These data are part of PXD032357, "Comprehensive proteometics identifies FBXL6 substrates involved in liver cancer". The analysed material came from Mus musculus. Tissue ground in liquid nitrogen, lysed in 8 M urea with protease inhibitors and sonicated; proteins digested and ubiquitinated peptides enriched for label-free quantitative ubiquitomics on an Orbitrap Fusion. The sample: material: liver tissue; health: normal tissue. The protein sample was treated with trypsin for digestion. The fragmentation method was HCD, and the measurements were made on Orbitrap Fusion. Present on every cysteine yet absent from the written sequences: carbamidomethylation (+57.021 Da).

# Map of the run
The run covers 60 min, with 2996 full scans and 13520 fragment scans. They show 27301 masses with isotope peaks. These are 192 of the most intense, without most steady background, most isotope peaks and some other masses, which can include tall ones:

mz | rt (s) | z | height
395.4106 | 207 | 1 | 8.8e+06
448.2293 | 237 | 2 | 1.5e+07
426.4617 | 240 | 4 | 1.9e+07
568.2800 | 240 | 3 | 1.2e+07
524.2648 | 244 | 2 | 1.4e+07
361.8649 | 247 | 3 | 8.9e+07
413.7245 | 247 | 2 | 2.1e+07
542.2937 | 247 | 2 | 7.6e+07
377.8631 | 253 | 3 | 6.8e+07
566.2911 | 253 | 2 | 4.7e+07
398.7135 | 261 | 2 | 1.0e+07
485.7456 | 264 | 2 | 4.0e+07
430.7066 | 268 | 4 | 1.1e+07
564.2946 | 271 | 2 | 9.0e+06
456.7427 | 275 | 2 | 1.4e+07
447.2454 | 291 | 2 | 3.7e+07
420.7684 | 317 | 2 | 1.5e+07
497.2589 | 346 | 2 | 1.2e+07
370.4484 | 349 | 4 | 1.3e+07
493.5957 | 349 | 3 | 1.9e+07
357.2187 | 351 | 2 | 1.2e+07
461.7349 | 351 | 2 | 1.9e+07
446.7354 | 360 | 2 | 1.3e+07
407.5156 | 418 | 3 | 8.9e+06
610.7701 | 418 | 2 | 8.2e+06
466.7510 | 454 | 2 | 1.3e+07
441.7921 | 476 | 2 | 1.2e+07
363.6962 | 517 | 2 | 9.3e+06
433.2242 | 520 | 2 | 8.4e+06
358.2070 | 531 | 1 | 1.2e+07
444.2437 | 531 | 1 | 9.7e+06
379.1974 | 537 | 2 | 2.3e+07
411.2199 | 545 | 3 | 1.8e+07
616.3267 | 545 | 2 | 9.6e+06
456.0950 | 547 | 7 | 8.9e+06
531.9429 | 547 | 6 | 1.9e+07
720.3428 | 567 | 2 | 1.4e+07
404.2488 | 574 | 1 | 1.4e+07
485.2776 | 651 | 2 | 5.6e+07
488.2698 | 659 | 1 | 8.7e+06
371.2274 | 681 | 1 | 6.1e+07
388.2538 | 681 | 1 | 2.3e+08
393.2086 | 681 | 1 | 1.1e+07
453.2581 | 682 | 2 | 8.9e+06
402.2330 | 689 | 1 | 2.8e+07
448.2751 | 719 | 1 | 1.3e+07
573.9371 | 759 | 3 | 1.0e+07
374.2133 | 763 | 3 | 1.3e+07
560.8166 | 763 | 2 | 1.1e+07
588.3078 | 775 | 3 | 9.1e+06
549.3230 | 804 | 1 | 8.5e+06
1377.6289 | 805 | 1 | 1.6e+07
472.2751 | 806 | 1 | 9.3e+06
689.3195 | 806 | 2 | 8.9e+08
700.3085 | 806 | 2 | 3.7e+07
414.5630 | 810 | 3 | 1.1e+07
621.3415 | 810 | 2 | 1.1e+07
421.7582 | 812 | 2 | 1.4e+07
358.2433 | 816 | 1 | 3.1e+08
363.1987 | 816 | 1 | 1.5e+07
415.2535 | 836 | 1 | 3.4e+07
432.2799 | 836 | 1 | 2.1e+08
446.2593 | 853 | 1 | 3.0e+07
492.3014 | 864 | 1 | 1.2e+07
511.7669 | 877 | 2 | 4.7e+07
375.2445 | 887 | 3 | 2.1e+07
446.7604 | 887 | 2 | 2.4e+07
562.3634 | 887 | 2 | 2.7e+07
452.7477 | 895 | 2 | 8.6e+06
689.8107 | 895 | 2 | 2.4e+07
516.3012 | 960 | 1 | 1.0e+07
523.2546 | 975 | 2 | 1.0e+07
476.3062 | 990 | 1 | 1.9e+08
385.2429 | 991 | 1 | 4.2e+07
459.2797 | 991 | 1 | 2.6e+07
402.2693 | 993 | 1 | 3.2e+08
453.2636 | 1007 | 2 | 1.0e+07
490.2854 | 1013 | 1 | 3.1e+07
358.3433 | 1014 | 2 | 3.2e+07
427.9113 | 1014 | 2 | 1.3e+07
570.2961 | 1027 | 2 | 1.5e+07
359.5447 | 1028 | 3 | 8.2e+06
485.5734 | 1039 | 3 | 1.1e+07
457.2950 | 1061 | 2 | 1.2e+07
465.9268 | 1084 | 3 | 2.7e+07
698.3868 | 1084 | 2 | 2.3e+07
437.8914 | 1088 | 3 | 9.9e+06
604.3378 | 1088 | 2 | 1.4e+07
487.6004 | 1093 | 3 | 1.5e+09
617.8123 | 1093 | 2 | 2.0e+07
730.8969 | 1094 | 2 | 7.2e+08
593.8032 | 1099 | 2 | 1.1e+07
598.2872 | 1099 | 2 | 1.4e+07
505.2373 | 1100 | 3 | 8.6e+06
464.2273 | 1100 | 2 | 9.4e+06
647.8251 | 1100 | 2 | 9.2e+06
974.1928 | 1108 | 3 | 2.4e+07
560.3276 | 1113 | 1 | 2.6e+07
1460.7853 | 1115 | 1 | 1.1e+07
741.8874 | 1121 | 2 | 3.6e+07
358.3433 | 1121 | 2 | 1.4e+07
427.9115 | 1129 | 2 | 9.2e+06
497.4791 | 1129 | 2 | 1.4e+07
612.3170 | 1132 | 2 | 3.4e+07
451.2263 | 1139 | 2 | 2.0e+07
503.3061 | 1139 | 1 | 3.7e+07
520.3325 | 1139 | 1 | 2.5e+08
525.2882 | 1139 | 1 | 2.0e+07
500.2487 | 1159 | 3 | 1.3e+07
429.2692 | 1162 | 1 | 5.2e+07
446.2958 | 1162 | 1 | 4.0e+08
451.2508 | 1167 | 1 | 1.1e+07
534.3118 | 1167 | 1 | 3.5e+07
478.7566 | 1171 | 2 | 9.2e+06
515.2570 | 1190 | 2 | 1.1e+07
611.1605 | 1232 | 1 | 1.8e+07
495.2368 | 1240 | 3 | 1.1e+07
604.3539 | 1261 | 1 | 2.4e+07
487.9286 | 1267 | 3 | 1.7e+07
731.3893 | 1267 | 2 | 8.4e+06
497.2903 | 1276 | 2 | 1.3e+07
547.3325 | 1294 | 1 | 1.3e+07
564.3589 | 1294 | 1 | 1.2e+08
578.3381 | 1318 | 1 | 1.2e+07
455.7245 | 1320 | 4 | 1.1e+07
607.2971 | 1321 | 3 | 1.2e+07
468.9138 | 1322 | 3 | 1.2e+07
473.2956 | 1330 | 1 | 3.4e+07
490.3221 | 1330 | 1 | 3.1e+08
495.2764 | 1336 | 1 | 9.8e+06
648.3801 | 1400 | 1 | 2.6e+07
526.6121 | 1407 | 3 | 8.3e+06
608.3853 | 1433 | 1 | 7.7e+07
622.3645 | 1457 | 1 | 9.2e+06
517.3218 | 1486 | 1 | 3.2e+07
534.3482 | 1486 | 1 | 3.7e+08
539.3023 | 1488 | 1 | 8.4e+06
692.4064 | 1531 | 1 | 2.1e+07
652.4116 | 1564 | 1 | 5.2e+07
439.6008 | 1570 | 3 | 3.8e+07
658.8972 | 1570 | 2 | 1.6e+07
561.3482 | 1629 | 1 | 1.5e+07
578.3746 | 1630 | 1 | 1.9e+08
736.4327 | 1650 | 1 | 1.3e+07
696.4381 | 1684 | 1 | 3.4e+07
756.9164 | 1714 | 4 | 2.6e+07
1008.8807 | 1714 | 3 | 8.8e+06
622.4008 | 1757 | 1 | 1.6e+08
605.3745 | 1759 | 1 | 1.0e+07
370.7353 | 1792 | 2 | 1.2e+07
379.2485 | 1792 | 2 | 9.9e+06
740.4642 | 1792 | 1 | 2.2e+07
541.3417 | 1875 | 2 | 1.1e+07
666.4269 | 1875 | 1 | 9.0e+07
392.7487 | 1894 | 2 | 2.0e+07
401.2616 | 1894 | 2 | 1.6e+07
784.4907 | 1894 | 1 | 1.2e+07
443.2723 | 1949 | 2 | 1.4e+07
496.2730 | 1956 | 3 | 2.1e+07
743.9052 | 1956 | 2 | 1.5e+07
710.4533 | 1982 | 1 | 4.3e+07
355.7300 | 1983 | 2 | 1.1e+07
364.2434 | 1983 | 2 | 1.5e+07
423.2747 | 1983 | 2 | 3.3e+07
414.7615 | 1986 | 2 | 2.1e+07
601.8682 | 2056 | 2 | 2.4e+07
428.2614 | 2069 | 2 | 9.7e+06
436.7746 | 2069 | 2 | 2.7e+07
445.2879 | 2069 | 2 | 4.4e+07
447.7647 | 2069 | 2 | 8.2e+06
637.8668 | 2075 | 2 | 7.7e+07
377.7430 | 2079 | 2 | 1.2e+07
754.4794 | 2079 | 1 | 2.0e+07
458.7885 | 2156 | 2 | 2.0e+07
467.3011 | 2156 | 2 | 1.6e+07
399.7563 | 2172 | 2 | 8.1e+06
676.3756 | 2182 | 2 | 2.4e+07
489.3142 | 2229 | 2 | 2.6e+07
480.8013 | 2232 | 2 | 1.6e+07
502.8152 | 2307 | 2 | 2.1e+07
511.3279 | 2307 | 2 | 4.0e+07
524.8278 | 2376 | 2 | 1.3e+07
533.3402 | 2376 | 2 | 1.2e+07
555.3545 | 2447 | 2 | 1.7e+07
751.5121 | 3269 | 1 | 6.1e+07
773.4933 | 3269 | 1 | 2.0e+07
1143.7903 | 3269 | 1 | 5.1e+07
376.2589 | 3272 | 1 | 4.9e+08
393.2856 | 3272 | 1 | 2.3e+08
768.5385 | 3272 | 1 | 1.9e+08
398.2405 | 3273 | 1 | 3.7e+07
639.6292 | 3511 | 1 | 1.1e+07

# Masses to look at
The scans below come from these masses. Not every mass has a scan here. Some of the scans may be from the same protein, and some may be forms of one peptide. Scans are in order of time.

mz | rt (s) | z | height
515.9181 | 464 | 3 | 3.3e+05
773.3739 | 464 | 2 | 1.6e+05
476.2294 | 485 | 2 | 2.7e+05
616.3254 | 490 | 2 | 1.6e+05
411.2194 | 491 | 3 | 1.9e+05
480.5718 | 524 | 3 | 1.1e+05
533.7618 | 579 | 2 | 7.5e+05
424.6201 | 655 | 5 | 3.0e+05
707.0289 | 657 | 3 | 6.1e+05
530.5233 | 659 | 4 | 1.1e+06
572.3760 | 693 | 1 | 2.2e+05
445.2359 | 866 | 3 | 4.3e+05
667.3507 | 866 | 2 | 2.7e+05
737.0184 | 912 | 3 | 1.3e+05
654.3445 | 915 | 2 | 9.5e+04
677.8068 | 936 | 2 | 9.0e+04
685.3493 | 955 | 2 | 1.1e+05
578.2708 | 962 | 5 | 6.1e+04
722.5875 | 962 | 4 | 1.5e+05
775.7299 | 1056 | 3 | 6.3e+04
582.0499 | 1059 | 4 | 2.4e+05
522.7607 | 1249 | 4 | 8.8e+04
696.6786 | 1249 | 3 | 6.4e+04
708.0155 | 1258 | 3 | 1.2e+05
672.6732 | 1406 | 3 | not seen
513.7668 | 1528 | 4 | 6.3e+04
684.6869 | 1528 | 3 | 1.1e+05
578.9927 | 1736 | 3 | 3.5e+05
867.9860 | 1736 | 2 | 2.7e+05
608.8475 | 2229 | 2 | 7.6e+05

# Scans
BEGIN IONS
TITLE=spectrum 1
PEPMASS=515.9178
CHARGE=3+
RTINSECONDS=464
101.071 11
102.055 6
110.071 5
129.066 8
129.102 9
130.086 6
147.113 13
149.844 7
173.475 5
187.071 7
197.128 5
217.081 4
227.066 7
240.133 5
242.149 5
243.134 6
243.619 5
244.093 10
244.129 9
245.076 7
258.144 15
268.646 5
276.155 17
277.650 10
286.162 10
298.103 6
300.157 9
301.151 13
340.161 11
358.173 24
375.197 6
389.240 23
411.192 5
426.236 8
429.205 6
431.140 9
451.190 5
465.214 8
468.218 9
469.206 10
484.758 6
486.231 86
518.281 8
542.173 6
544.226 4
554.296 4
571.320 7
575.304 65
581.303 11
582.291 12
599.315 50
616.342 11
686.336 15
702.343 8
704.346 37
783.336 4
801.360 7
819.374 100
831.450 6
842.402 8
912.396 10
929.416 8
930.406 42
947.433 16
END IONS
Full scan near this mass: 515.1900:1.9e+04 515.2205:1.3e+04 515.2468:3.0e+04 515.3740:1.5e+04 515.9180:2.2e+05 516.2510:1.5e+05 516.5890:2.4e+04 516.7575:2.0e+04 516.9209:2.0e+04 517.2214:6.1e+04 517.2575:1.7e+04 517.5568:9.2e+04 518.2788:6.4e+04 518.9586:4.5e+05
Identified fragments: Q immonium = 101.07, E immonium = 102.06, y1-H2O = 129.10, y1-NH3 = 130.09, y1 = 147.11, internal EG = 187.07, internal DE-CO = 217.08, internal DE-H2O = 227.07, internal QL = 242.15, internal EL = 243.13, b3++ = 243.62, internal DQ = 244.09, internal DE = 245.08, y2-H2O = 258.14, y2 = 276.16, internal GEL = 300.16, b2-H2O = 340.16, b2 = 358.17, y3 = 389.24, internal DEGE = 431.14, y8-H2O++ = 465.21, b3-H2O = 468.22, b3-NH3 = 469.21, b3 = 486.23, y4 = 518.28, a4 = 571.32, y5 = 575.30, b4-H2O = 581.30, b4-NH3 = 582.29, b4 = 599.32, y6-H2O = 686.34, y6 = 704.35, y7-H2O = 801.36, y7 = 819.37, b6 = 842.40, y8-H2O = 929.42, y8-NH3 = 930.41, y8 = 947.43
Putative peptide: K(+114.04)DQLQDEGELEK
Match confidence: 0.99
From: Cytochrome P450 4A10 (Cyp4a10, O88833)

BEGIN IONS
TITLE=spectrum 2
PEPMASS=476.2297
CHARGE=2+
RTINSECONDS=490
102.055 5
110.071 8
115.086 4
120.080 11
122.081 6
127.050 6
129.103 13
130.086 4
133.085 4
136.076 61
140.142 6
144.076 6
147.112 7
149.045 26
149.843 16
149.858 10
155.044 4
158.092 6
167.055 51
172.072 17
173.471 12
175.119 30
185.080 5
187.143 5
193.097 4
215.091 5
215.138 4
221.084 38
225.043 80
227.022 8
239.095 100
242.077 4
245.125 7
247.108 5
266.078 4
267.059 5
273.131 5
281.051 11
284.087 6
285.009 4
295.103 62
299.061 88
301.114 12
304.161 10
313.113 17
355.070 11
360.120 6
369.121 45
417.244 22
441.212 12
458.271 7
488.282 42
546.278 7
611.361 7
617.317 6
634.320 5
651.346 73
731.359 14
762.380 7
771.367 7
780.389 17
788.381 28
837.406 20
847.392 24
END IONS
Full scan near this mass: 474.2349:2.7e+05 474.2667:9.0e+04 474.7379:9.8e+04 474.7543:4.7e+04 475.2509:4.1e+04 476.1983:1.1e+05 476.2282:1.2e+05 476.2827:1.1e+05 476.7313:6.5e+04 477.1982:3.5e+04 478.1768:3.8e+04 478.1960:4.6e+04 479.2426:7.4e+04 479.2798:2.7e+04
Identified fragments: E immonium = 102.06, Y immonium = 136.08, a2 = 144.08, b2-NH3 = 155.04, y1-NH3 = 158.09, b2 = 172.07, y1 = 175.12, b3-NH3 = 284.09, b3 = 301.11, y2 = 304.16, y3 = 417.24, y4 = 488.28, y5-NH3 = 634.32, y5 = 651.35, y6-H2O = 762.38, y6 = 780.39, y7 = 837.41
Putative peptide: NGEYALER
Match confidence: 0.99
From: Sarcosine dehydrogenase, mitochondrial (Sardh, Q99LB7)

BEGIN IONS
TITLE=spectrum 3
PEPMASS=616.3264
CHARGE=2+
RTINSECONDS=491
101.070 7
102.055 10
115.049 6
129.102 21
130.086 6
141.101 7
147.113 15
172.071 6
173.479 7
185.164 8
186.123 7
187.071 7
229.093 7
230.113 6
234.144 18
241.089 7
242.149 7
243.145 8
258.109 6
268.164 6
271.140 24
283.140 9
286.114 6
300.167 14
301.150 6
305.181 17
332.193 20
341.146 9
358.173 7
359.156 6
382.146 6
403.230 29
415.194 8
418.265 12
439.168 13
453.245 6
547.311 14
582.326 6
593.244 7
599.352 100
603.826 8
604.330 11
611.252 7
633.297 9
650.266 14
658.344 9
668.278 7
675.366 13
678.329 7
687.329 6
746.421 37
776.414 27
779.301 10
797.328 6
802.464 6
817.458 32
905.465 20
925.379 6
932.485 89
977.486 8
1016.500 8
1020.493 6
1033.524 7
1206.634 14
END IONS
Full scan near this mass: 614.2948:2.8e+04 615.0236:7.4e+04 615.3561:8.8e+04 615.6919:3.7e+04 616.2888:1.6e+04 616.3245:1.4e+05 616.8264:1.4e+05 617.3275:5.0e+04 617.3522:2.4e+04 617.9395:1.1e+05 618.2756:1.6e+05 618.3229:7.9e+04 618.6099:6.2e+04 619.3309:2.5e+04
Identified fragments: Q immonium = 101.07, y1-H2O = 129.10, y1-NH3 = 130.09, y1 = 147.11, internal DA = 187.07, internal PVA = 268.16, b2-NH3 = 283.14, b2 = 300.17, y3 = 332.19, internal K(+114.04)D = 358.17, y4 = 403.23, b3 = 415.19, internal PVAGQ = 453.25, y6-NH3 = 582.33, y6 = 599.35, b5 = 633.30, y7 = 746.42, y8 = 817.46, y9 = 932.49
Putative peptide: GK(+114.04)DAFPVAGQK
Match confidence: 0.99
From: UV excision repair protein RAD23 homolog B (Rad23b, P54728)

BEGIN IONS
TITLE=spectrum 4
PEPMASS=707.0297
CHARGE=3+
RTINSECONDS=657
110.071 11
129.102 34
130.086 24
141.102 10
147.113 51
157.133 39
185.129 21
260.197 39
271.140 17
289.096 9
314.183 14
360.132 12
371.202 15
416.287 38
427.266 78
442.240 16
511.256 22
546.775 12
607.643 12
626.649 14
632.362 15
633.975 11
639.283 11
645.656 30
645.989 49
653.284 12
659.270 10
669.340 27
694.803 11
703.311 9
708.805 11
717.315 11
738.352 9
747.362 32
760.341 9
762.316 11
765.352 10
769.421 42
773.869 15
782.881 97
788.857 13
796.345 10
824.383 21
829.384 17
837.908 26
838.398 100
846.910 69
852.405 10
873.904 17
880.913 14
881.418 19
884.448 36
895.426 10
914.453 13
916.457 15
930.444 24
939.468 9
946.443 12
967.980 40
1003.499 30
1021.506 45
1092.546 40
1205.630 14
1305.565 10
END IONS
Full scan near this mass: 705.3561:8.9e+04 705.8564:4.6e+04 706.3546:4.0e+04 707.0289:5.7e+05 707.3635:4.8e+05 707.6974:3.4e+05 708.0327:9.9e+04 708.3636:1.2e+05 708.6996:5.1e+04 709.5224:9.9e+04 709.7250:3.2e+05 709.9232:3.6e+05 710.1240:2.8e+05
Identified fragments: H immonium = 110.07, y1-H2O = 129.10, y1-NH3 = 130.09, y1 = 147.11, a2 = 157.13, b2 = 185.13, y2 = 260.20, internal CQ = 289.10, internal AK(+114.04) = 314.18, internal QAC = 360.13, internal K(+114.04)Q = 371.20, y4 = 416.29, b3 = 427.27, internal AK(+114.04)Q = 442.24, y9++ = 511.26, y10++ = 546.78, y6 = 632.36, y16+++ = 645.66, y16+++ M+1 = 645.99, y13-H2O++ = 738.35, y13++ = 747.36, y7 = 769.42, y14-H2O++ = 773.87, y14++ = 782.88, y15-H2O++ = 837.91, y15-NH3++ = 838.40, y15++ = 846.91, b14++ = 852.41, b15++ = 880.91, b15++ M+1 = 881.42, y8 = 884.45, b7 = 914.45, b16++ = 930.44, y16++ = 967.98, y17++ = 1003.50, y9 = 1021.51, y10 = 1092.55, y11 = 1205.63
Putative peptide: LAK(+114.04)QACQLAHDHTDGVIK
Match confidence: 0.99
From: Cytochrome P450 4A10 (Cyp4a10, O88833)

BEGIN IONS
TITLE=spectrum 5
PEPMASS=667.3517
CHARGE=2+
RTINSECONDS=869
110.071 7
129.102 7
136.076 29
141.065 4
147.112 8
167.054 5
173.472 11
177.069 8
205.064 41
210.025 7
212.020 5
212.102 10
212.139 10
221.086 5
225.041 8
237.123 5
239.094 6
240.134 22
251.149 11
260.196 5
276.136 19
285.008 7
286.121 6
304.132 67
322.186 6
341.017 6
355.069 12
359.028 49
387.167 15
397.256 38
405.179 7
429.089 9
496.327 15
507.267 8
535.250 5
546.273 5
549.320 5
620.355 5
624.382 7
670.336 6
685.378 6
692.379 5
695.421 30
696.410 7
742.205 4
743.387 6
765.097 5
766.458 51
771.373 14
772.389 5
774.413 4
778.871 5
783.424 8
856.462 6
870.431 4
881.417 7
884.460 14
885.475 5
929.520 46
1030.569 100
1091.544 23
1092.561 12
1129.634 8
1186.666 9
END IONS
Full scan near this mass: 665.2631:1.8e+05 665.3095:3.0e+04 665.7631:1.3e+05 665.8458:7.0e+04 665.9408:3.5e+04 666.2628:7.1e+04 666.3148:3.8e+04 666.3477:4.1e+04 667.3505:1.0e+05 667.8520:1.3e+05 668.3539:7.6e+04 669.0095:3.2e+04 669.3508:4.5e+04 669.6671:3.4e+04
Identified fragments: H immonium = 110.07, y1-H2O = 129.10, Y immonium = 136.08, b2-CH4SO = 141.07, y1 = 147.11, a2 = 177.07, b2 = 205.06, b3-CH4SO = 240.13, internal HL = 251.15, y2 = 260.20, a3 = 276.14, b3-H2O = 286.12, b3 = 304.13, b4-H2O = 387.17, y3 = 397.26, b4 = 405.18, y4 = 496.33, y5 = 624.38, y6 = 695.42, y7 = 766.46, y8 = 929.52, y9 = 1030.57, y10 = 1129.63, y11 = 1186.67
Putative peptide: M(+15.99)GVTYAAQVHLK
Match confidence: 0.99
From: Sarcosine dehydrogenase, mitochondrial (Sardh, Q99LB7)

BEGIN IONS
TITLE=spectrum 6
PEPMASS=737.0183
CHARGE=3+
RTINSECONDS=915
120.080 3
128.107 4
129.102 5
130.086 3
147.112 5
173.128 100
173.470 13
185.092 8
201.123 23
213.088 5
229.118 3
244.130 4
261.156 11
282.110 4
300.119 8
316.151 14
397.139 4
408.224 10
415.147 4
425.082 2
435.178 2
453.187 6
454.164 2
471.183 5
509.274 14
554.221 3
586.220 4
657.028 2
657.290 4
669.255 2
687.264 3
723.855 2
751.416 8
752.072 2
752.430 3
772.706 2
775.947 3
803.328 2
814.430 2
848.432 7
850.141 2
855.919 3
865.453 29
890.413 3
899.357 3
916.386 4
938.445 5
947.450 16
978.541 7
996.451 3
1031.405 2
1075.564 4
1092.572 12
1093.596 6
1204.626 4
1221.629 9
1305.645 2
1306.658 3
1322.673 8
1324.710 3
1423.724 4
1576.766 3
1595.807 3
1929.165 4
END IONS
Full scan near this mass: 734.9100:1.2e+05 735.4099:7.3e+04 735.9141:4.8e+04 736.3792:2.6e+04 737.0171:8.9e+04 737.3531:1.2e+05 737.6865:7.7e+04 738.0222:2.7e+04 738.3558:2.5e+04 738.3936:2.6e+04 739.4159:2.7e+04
Identified fragments: F immonium = 120.08, y1-H2O = 129.10, y1-NH3 = 130.09, y1 = 147.11, a2 = 173.13, internal PS = 185.09, b2 = 201.12, internal DP = 213.09, internal ID = 229.12, y2-NH3 = 244.13, y2 = 261.16, internal DPS-H2O = 282.11, internal DPS = 300.12, b3 = 316.15, y3 = 408.22, internal DPSD = 415.15, internal PSDGN = 471.18, y4 = 509.27, y5 = 751.42, y6-NH3 = 848.43, y6 = 865.45, y15-NH3++ = 890.41, y16-H2O++ = 938.45, y16++ = 947.45, y7 = 978.54, y17-NH3++ = 996.45, y8-NH3 = 1075.56, y8 = 1092.57, y9 = 1221.63, y10-NH3 = 1305.65, y10-NH3 M+1 = 1306.66, y10 = 1322.67, y11 = 1423.72, y13-H2O = 1576.77
Putative peptide: SIDPSDGNTTENINK(+114.04)TFNK
Match confidence: 0.99
From: Cytochrome P450 7A1 (Cyp7a1, Q64505)

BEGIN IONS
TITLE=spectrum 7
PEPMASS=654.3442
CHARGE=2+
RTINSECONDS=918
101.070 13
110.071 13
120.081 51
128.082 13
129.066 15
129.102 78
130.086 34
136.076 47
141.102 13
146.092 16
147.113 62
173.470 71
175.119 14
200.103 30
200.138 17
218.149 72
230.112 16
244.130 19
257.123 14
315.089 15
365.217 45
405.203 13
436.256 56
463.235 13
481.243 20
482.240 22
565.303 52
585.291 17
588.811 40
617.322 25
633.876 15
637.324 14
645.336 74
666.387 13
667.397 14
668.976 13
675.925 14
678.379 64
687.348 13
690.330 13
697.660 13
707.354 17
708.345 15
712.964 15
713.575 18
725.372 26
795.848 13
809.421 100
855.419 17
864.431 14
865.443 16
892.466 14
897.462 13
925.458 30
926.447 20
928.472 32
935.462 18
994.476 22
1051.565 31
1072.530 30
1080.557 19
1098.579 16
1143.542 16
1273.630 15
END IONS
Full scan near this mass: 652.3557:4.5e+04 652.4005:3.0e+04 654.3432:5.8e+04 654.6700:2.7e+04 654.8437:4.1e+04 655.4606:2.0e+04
Identified fragments: a1 = 101.07, F immonium = 120.08, y1-H2O = 129.10, y1-NH3 = 130.09, y1 = 147.11, y2-H2O = 200.14, y2 = 218.15, b2 = 257.12, y3 = 365.22, y4 = 436.26, b7-H2O++ = 463.24, b3-H2O = 481.24, b3-NH3 = 482.24, y5 = 565.30, parent-H2O++ = 645.34, y6 = 678.38, b5-H2O = 725.37, y7 = 809.42, b7-H2O = 925.46, b7-NH3 = 926.45, y8 = 1051.57, b8-H2O = 1072.53, b9-H2O = 1143.54
Putative peptide: QQK(+114.04)MLEAFAK
Match confidence: 0.99
From: Peroxisomal carnitine O-octanoyltransferase (Crot, Q9DC50)

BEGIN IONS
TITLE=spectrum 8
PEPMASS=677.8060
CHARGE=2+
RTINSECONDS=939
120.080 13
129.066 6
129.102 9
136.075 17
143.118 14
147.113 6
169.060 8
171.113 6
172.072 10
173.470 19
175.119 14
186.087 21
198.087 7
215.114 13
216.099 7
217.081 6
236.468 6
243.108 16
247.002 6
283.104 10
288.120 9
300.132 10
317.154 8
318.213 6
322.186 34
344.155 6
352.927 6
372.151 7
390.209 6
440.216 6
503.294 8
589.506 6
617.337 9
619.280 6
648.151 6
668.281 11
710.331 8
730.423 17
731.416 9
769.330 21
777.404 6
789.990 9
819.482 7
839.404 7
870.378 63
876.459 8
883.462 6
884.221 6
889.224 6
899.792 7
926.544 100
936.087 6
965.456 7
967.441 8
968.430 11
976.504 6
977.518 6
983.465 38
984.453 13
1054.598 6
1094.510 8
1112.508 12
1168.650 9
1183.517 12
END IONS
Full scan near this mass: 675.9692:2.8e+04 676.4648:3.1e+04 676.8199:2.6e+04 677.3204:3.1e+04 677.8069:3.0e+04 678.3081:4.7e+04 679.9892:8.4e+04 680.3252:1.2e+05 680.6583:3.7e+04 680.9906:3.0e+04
Identified fragments: F immonium = 120.08, b3 = 172.07, y1 = 175.12, internal GGA = 186.09, a4 = 215.11, b4 = 243.11, y2 = 322.19, a5 = 344.16, b5 = 372.15, y5 = 668.28, y6 = 769.33, y7 = 870.38, y8-H2O = 965.46, y8 = 983.47, y9 = 1112.51
Putative peptide: GGGAELTTACDFR
Match confidence: 0.99
From: Ethylmalonyl-CoA decarboxylase (Echdc1, Q9D9V3)

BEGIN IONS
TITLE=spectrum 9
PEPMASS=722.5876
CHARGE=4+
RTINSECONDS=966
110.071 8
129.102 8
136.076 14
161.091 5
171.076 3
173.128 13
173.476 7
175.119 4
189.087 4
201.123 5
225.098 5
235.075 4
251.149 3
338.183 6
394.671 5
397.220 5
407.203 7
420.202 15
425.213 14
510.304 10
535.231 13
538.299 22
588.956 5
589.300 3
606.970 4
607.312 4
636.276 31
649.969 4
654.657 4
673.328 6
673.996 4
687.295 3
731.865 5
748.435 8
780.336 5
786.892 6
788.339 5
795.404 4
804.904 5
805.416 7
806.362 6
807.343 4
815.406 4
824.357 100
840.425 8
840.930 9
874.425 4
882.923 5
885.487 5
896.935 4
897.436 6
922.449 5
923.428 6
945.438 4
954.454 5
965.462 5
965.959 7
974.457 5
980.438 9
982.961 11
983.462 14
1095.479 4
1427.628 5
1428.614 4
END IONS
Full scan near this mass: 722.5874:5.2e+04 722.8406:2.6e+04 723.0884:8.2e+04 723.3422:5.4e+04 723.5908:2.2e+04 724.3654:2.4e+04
Identified fragments: H immonium = 110.07, Y immonium = 136.08, internal TS-CO = 161.09, internal TS-H2O = 171.08, a2 = 173.13, y1 = 175.12, internal TS = 189.09, b2 = 201.12, internal SH = 225.10, internal HL = 251.15, internal LSH = 338.18, a4 = 397.22, b4-H2O = 407.20, y3 = 420.20, b4 = 425.21, a5 = 510.30, y4 = 535.23, b5 = 538.30, y5 = 636.28, b7 = 748.44, b13++ = 786.89, y7-NH3 = 807.34, b14++ = 815.41, y7 = 824.36, b8 = 885.49, b15++ = 896.94, b15++ M+1 = 897.44, y8 = 923.43, b16-H2O++ = 945.44, b16++ = 954.45, b17-NH3++ = 974.46, y9 = 980.44, b17++ = 982.96, b17++ M+1 = 983.46, y10 = 1095.48
Putative peptide: SLSHLPLHSNK(+114.04)EDGYDGVTSTDNMR
Match confidence: 0.99
From: Transmembrane protein 106B (Tmem106b, Q80X71)

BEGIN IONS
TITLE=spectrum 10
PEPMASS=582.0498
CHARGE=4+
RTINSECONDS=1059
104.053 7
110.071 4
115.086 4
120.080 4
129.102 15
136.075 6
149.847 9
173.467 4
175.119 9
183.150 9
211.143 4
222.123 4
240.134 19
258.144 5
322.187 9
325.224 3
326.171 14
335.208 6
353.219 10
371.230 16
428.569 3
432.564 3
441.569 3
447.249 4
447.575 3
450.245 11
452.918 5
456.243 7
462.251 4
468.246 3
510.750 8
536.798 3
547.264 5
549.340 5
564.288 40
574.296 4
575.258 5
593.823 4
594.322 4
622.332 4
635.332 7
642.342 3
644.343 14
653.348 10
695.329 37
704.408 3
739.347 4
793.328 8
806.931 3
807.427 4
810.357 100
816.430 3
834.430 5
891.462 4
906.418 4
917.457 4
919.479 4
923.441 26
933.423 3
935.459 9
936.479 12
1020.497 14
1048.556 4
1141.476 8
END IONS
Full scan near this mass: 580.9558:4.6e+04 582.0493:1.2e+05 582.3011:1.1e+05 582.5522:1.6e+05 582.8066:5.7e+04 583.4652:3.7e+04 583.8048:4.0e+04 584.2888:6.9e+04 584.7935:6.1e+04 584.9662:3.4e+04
Identified fragments: M immonium = 104.05, H immonium = 110.07, F immonium = 120.08, y1 = 175.12, internal LP-CO = 183.15, internal LP = 211.14, b2-H2O = 240.13, b2 = 258.14, y2 = 322.19, internal PLD = 326.17, b3-H2O = 353.22, b3 = 371.23, y3 = 450.25, y8++ = 510.75, b9-H2O++ = 536.80, y4-NH3 = 547.26, b5-H2O = 549.34, y4 = 564.29, b10-H2O++ = 593.82, b10-H2O++ M+1 = 594.32, b11-H2O++ = 644.34, b11++ = 653.35, y5 = 695.33, b6 = 704.41, y6-NH3 = 793.33, b14-H2O++ = 806.93, b14-H2O++ M+1 = 807.43, y6 = 810.36, y7-NH3 = 906.42, y7 = 923.44, y8 = 1020.50
Putative peptide: EKLPVHK(+114.04)SGNTPLDMNQFR
Match confidence: 0.99
From: Peroxisomal carnitine O-octanoyltransferase (Crot, Q9DC50)

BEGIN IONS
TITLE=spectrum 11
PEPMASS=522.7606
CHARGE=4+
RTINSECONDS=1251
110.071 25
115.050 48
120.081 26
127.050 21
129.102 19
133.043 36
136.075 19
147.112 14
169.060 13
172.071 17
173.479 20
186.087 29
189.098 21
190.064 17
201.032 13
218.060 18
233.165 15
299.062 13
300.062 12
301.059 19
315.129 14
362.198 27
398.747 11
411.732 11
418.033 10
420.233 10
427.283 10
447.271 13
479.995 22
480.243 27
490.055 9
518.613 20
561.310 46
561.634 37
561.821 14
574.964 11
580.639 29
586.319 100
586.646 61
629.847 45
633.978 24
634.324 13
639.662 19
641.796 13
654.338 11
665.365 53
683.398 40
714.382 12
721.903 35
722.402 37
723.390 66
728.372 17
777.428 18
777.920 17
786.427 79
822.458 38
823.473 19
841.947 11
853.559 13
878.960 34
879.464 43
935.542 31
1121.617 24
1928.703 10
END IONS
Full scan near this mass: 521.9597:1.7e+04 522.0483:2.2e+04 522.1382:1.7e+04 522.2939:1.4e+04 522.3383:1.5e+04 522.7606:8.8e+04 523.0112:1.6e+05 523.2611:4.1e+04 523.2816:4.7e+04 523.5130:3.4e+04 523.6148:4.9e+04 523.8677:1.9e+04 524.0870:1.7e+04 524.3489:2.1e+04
Identified fragments: H immonium = 110.07, b2 = 115.05, y1-H2O = 129.10, C(cam) immonium = 133.04, y1 = 147.11, b3 = 172.07, internal GQ = 186.09, internal GC-CO = 190.06, internal GC = 218.06, internal GQE = 315.13, y6++ = 362.20, y7++ = 411.73, y10+++ = 420.23, y16++++ = 480.00, y16++++ M+1 = 480.24, y9++ = 561.31, y10++ = 629.85, y16+++ = 639.66, y11++ = 665.37, y12++ = 721.90, y12++ M+1 = 722.40, y6 = 723.39, y13-H2O++ = 777.43, y13-NH3++ = 777.92, y13++ = 786.43, y7 = 822.46, y14-NH3++ = 841.95, y15++ = 878.96, y15++ M+1 = 879.46, y8 = 935.54, y9 = 1121.62
Putative peptide: GGGCGQELAHWIVHGRPEK
Match confidence: 0.99
From: Sarcosine dehydrogenase, mitochondrial (Sardh, Q99LB7)

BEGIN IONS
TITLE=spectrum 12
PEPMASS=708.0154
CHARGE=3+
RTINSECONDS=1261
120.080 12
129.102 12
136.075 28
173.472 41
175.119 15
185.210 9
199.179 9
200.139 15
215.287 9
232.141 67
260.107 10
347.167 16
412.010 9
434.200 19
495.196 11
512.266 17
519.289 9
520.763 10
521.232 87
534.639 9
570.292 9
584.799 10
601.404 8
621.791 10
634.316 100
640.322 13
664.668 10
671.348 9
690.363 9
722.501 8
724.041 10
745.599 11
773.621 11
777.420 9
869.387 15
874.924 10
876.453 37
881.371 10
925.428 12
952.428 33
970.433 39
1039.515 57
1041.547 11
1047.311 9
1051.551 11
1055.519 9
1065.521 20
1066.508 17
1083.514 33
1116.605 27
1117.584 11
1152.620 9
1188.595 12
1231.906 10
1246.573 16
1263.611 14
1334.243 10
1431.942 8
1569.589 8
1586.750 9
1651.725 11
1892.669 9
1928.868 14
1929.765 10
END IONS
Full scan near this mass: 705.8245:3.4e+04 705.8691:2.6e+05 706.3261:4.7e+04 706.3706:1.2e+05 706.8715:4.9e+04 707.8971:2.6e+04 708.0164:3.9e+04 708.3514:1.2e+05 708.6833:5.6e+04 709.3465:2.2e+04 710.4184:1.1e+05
Identified fragments: F immonium = 120.08, Y immonium = 136.08, y1 = 175.12, a2 = 200.14, y2 = 232.14, y3 = 347.17, y4 = 434.20, internal HQND = 495.20, b4 = 512.27, internal IYK(+114.04) = 519.29, y5 = 521.23, y6 = 634.32, b5 = 640.32, b7 = 869.39, y7 = 876.45, b8-H2O = 952.43, b8 = 970.43, y8 = 1039.52, b9-H2O = 1065.52, b9 = 1083.51, b10 = 1246.57
Putative peptide: NIFHQNDTIYK(+114.04)LSSN(+0.98)GR
Match confidence: 0.90
From: Cytochrome P450 4A10 (Cyp4a10, O88833)

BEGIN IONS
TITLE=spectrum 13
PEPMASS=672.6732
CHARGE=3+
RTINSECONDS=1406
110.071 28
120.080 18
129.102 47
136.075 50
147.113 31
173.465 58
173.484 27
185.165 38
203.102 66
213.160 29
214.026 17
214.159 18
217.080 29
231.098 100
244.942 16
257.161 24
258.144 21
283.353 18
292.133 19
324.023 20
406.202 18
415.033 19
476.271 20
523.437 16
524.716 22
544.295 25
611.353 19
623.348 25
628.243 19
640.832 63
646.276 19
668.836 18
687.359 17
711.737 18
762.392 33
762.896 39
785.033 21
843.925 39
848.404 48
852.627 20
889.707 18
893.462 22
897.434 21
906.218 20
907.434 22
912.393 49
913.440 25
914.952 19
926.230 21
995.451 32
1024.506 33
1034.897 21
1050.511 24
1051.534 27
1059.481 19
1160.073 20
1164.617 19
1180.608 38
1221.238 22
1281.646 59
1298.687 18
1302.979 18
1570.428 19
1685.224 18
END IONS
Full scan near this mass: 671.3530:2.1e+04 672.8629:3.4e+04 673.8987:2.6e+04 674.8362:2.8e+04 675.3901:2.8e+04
Identified fragments: H immonium = 110.07, F immonium = 120.08, y1-H2O = 129.10, Y immonium = 136.08, y1 = 147.11, a2 = 203.10, b2 = 231.10, y2-H2O = 258.14, y4 = 476.27, y5 = 623.35, y12++ = 762.39, y12++ M+1 = 762.90, y13++ = 843.93, y14++ = 893.46, y8 = 1024.51, y10 = 1180.61, y11 = 1281.65
Putative peptide: TEVYK(+114.04)TGVTHYFSLEK
Match confidence: 0.99
From: Short-chain dehydrogenase/reductase family 42E member 1 (Sdr42e1, Q9D665)

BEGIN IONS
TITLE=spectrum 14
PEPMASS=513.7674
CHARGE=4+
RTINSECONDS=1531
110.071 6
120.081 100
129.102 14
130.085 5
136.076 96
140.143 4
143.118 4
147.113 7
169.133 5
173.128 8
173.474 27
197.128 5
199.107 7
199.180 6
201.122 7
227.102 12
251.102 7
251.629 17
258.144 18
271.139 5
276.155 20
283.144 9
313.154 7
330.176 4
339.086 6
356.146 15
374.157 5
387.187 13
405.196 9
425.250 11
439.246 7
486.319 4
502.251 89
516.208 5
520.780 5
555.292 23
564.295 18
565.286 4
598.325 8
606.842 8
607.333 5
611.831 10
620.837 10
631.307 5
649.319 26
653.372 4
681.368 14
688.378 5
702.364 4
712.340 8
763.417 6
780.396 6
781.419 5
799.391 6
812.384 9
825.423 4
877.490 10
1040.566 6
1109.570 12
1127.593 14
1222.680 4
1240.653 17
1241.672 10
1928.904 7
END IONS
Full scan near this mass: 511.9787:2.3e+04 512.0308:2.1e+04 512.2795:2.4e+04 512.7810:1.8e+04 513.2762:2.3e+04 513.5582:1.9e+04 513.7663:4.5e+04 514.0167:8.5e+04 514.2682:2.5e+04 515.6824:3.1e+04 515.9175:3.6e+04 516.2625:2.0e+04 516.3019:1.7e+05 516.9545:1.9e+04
Identified fragments: H immonium = 110.07, F immonium = 120.08, y1-H2O = 129.10, y1-NH3 = 130.09, Y immonium = 136.08, y1 = 147.11, internal PV-CO = 169.13, internal SL-CO = 173.13, internal PV = 197.13, internal PE-CO = 199.11, internal SL = 201.12, internal PE = 227.10, internal YS = 251.10, y4++ = 251.63, y2-H2O = 258.14, y2 = 276.16, b2-NH3 = 313.15, b2 = 330.18, internal PEE = 356.15, y3-H2O = 387.19, y3 = 405.20, b3-H2O = 425.25, b7++ = 439.25, y4 = 502.25, b8++ = 520.78, b9-H2O++ = 555.29, b9++ = 564.30, b10-H2O++ = 611.83, b10++ = 620.84, y5-H2O = 631.31, y5 = 649.32, a5 = 653.37, b5 = 681.37, b11++ = 702.36, y6 = 812.38, b7 = 877.49, b9-H2O = 1109.57, b9 = 1127.59
Putative peptide: SK(+114.04)ITHPVYSLYFPEEK
Match confidence: 0.99
From: Translocation protein SEC63 homolog (Sec63, Q8VHE0)

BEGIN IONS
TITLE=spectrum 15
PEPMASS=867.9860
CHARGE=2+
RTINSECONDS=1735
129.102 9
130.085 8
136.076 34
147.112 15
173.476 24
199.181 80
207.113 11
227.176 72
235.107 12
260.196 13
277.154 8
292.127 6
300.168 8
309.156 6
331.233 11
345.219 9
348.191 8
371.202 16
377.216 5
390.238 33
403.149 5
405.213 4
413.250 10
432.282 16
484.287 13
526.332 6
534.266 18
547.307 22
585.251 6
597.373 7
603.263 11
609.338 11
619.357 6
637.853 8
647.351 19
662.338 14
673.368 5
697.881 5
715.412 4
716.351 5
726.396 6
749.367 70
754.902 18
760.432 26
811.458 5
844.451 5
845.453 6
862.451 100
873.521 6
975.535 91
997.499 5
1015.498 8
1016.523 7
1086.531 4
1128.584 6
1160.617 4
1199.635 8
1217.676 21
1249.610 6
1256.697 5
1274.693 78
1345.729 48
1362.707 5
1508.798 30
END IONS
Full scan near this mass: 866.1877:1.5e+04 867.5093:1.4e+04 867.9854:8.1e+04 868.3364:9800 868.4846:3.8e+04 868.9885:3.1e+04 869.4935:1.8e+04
Identified fragments: y1-H2O = 129.10, y1-NH3 = 130.09, Y immonium = 136.08, y1 = 147.11, a2 = 199.18, internal YA-CO = 207.11, b2 = 227.18, internal YA = 235.11, y2 = 260.20, internal IY = 277.15, internal YAG = 292.13, internal GK(+114.04) = 300.17, y3 = 331.23, internal IYA = 348.19, internal AGK(+114.04) = 371.20, b3 = 390.24, internal IYAG = 405.21, internal GK(+114.04)I = 413.25, y4 = 432.28, internal AGK(+114.04)I = 484.29, internal GK(+114.04)IL = 526.33, internal YAGK(+114.04) = 534.27, y5 = 547.31, y10++ = 609.34, y11++ = 637.85, y6 = 662.34, y12++ = 673.37, y7 = 749.37, y13++ = 754.90, b6 = 760.43, y8-H2O = 844.45, y8 = 862.45, b7 = 873.52, y9 = 975.54, y10 = 1217.68, y11-H2O = 1256.70, y11 = 1274.69, y12 = 1345.73, y13 = 1508.80
Putative peptide: LIYAGK(+114.04)ILSDDTALK
Match confidence: 0.99
From: UV excision repair protein RAD23 homolog B (Rad23b, P54728)

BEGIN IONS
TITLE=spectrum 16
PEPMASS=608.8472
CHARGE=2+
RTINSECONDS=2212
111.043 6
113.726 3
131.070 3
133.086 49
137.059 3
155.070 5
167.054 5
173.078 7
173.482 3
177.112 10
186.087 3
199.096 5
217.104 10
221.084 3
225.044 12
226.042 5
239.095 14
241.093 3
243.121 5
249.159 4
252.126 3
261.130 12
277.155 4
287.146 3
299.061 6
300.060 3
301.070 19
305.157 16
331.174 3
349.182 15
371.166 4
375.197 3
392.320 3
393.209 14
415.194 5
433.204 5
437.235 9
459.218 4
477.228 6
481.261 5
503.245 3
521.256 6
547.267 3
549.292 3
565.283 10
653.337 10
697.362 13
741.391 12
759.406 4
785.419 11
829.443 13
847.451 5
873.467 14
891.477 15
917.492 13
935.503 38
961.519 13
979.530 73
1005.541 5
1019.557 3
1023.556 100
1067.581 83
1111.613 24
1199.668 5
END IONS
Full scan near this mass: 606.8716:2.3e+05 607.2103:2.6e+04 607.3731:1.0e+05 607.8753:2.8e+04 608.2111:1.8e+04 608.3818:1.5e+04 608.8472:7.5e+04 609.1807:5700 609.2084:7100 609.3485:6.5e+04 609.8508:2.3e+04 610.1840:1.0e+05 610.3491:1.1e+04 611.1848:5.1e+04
Identified fragments: no assignments
Putative peptide: no reliable match

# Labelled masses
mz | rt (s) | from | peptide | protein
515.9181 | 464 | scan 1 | K(+114.04)DQLQDEGELEK | Cyp4a10
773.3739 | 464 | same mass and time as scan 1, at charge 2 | K(+114.04)DQLQDEGELEK | Cyp4a10
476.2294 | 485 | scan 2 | NGEYALER | Sardh
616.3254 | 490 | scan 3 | GK(+114.04)DAFPVAGQK | Rad23b
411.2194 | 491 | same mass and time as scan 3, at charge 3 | GK(+114.04)DAFPVAGQK | Rad23b
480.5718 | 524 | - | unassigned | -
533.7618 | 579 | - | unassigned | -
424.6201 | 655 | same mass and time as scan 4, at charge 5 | LAK(+114.04)QACQLAHDHTDGVIK | Cyp4a10
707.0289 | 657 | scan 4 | LAK(+114.04)QACQLAHDHTDGVIK | Cyp4a10
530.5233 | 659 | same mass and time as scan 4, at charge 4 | LAK(+114.04)QACQLAHDHTDGVIK | Cyp4a10
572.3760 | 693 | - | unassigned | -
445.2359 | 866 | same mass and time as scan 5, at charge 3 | M(+15.99)GVTYAAQVHLK | Sardh
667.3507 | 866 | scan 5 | M(+15.99)GVTYAAQVHLK | Sardh
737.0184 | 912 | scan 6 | SIDPSDGNTTENINK(+114.04)TFNK | Cyp7a1
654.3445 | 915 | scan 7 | QQK(+114.04)MLEAFAK | Crot
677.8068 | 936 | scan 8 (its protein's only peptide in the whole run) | GGGAELTTACDFR | Echdc1 (rests on one peptide)
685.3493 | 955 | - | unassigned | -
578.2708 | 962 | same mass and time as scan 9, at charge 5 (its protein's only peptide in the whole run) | SLSHLPLHSNK(+114.04)EDGYDGVTSTDNMR | Tmem106b (rests on one peptide)
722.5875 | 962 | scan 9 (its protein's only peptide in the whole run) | SLSHLPLHSNK(+114.04)EDGYDGVTSTDNMR | Tmem106b (rests on one peptide)
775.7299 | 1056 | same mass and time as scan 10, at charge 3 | EKLPVHK(+114.04)SGNTPLDMNQFR | Crot
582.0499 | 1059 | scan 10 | EKLPVHK(+114.04)SGNTPLDMNQFR | Crot
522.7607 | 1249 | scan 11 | GGGCGQELAHWIVHGRPEK | Sardh
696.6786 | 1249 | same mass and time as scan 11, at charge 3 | GGGCGQELAHWIVHGRPEK | Sardh
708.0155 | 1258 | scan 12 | NIFHQNDTIYK(+114.04)LSSN(+0.98)GR | Cyp4a10
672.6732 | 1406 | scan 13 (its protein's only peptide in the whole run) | TEVYK(+114.04)TGVTHYFSLEK | Sdr42e1 (rests on one peptide)
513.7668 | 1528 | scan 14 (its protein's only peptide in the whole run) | SK(+114.04)ITHPVYSLYFPEEK | Sec63 (rests on one peptide)
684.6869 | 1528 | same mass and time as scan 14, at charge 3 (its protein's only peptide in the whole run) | SK(+114.04)ITHPVYSLYFPEEK | Sec63 (rests on one peptide)
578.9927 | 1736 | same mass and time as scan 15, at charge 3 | LIYAGK(+114.04)ILSDDTALK | Rad23b
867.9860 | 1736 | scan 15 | LIYAGK(+114.04)ILSDDTALK | Rad23b
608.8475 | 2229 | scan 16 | unassigned | -

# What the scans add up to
- Scans 1, 4 and 12: 3 peptides of Cytochrome P450 4A10 (Cyp4a10, O88833). These scans cover residues 233-267 and 270-281 of its 509 residues.
- Scans 2, 5 and 11: 3 peptides of Sarcosine dehydrogenase, mitochondrial (Sardh, Q99LB7). These scans cover residues 418-436 and 886-905 of its 919 residues.
- Scans 3 and 15: 2 peptides of UV excision repair protein RAD23 homolog B (Rad23b, P54728). These scans cover residues 35-60 of its 416 residues.
- Scans 7 and 10: 2 peptides of Peroxisomal carnitine O-octanoyltransferase (Crot, Q9DC50). These scans cover residues 142-160 and 480-489 of its 612 residues.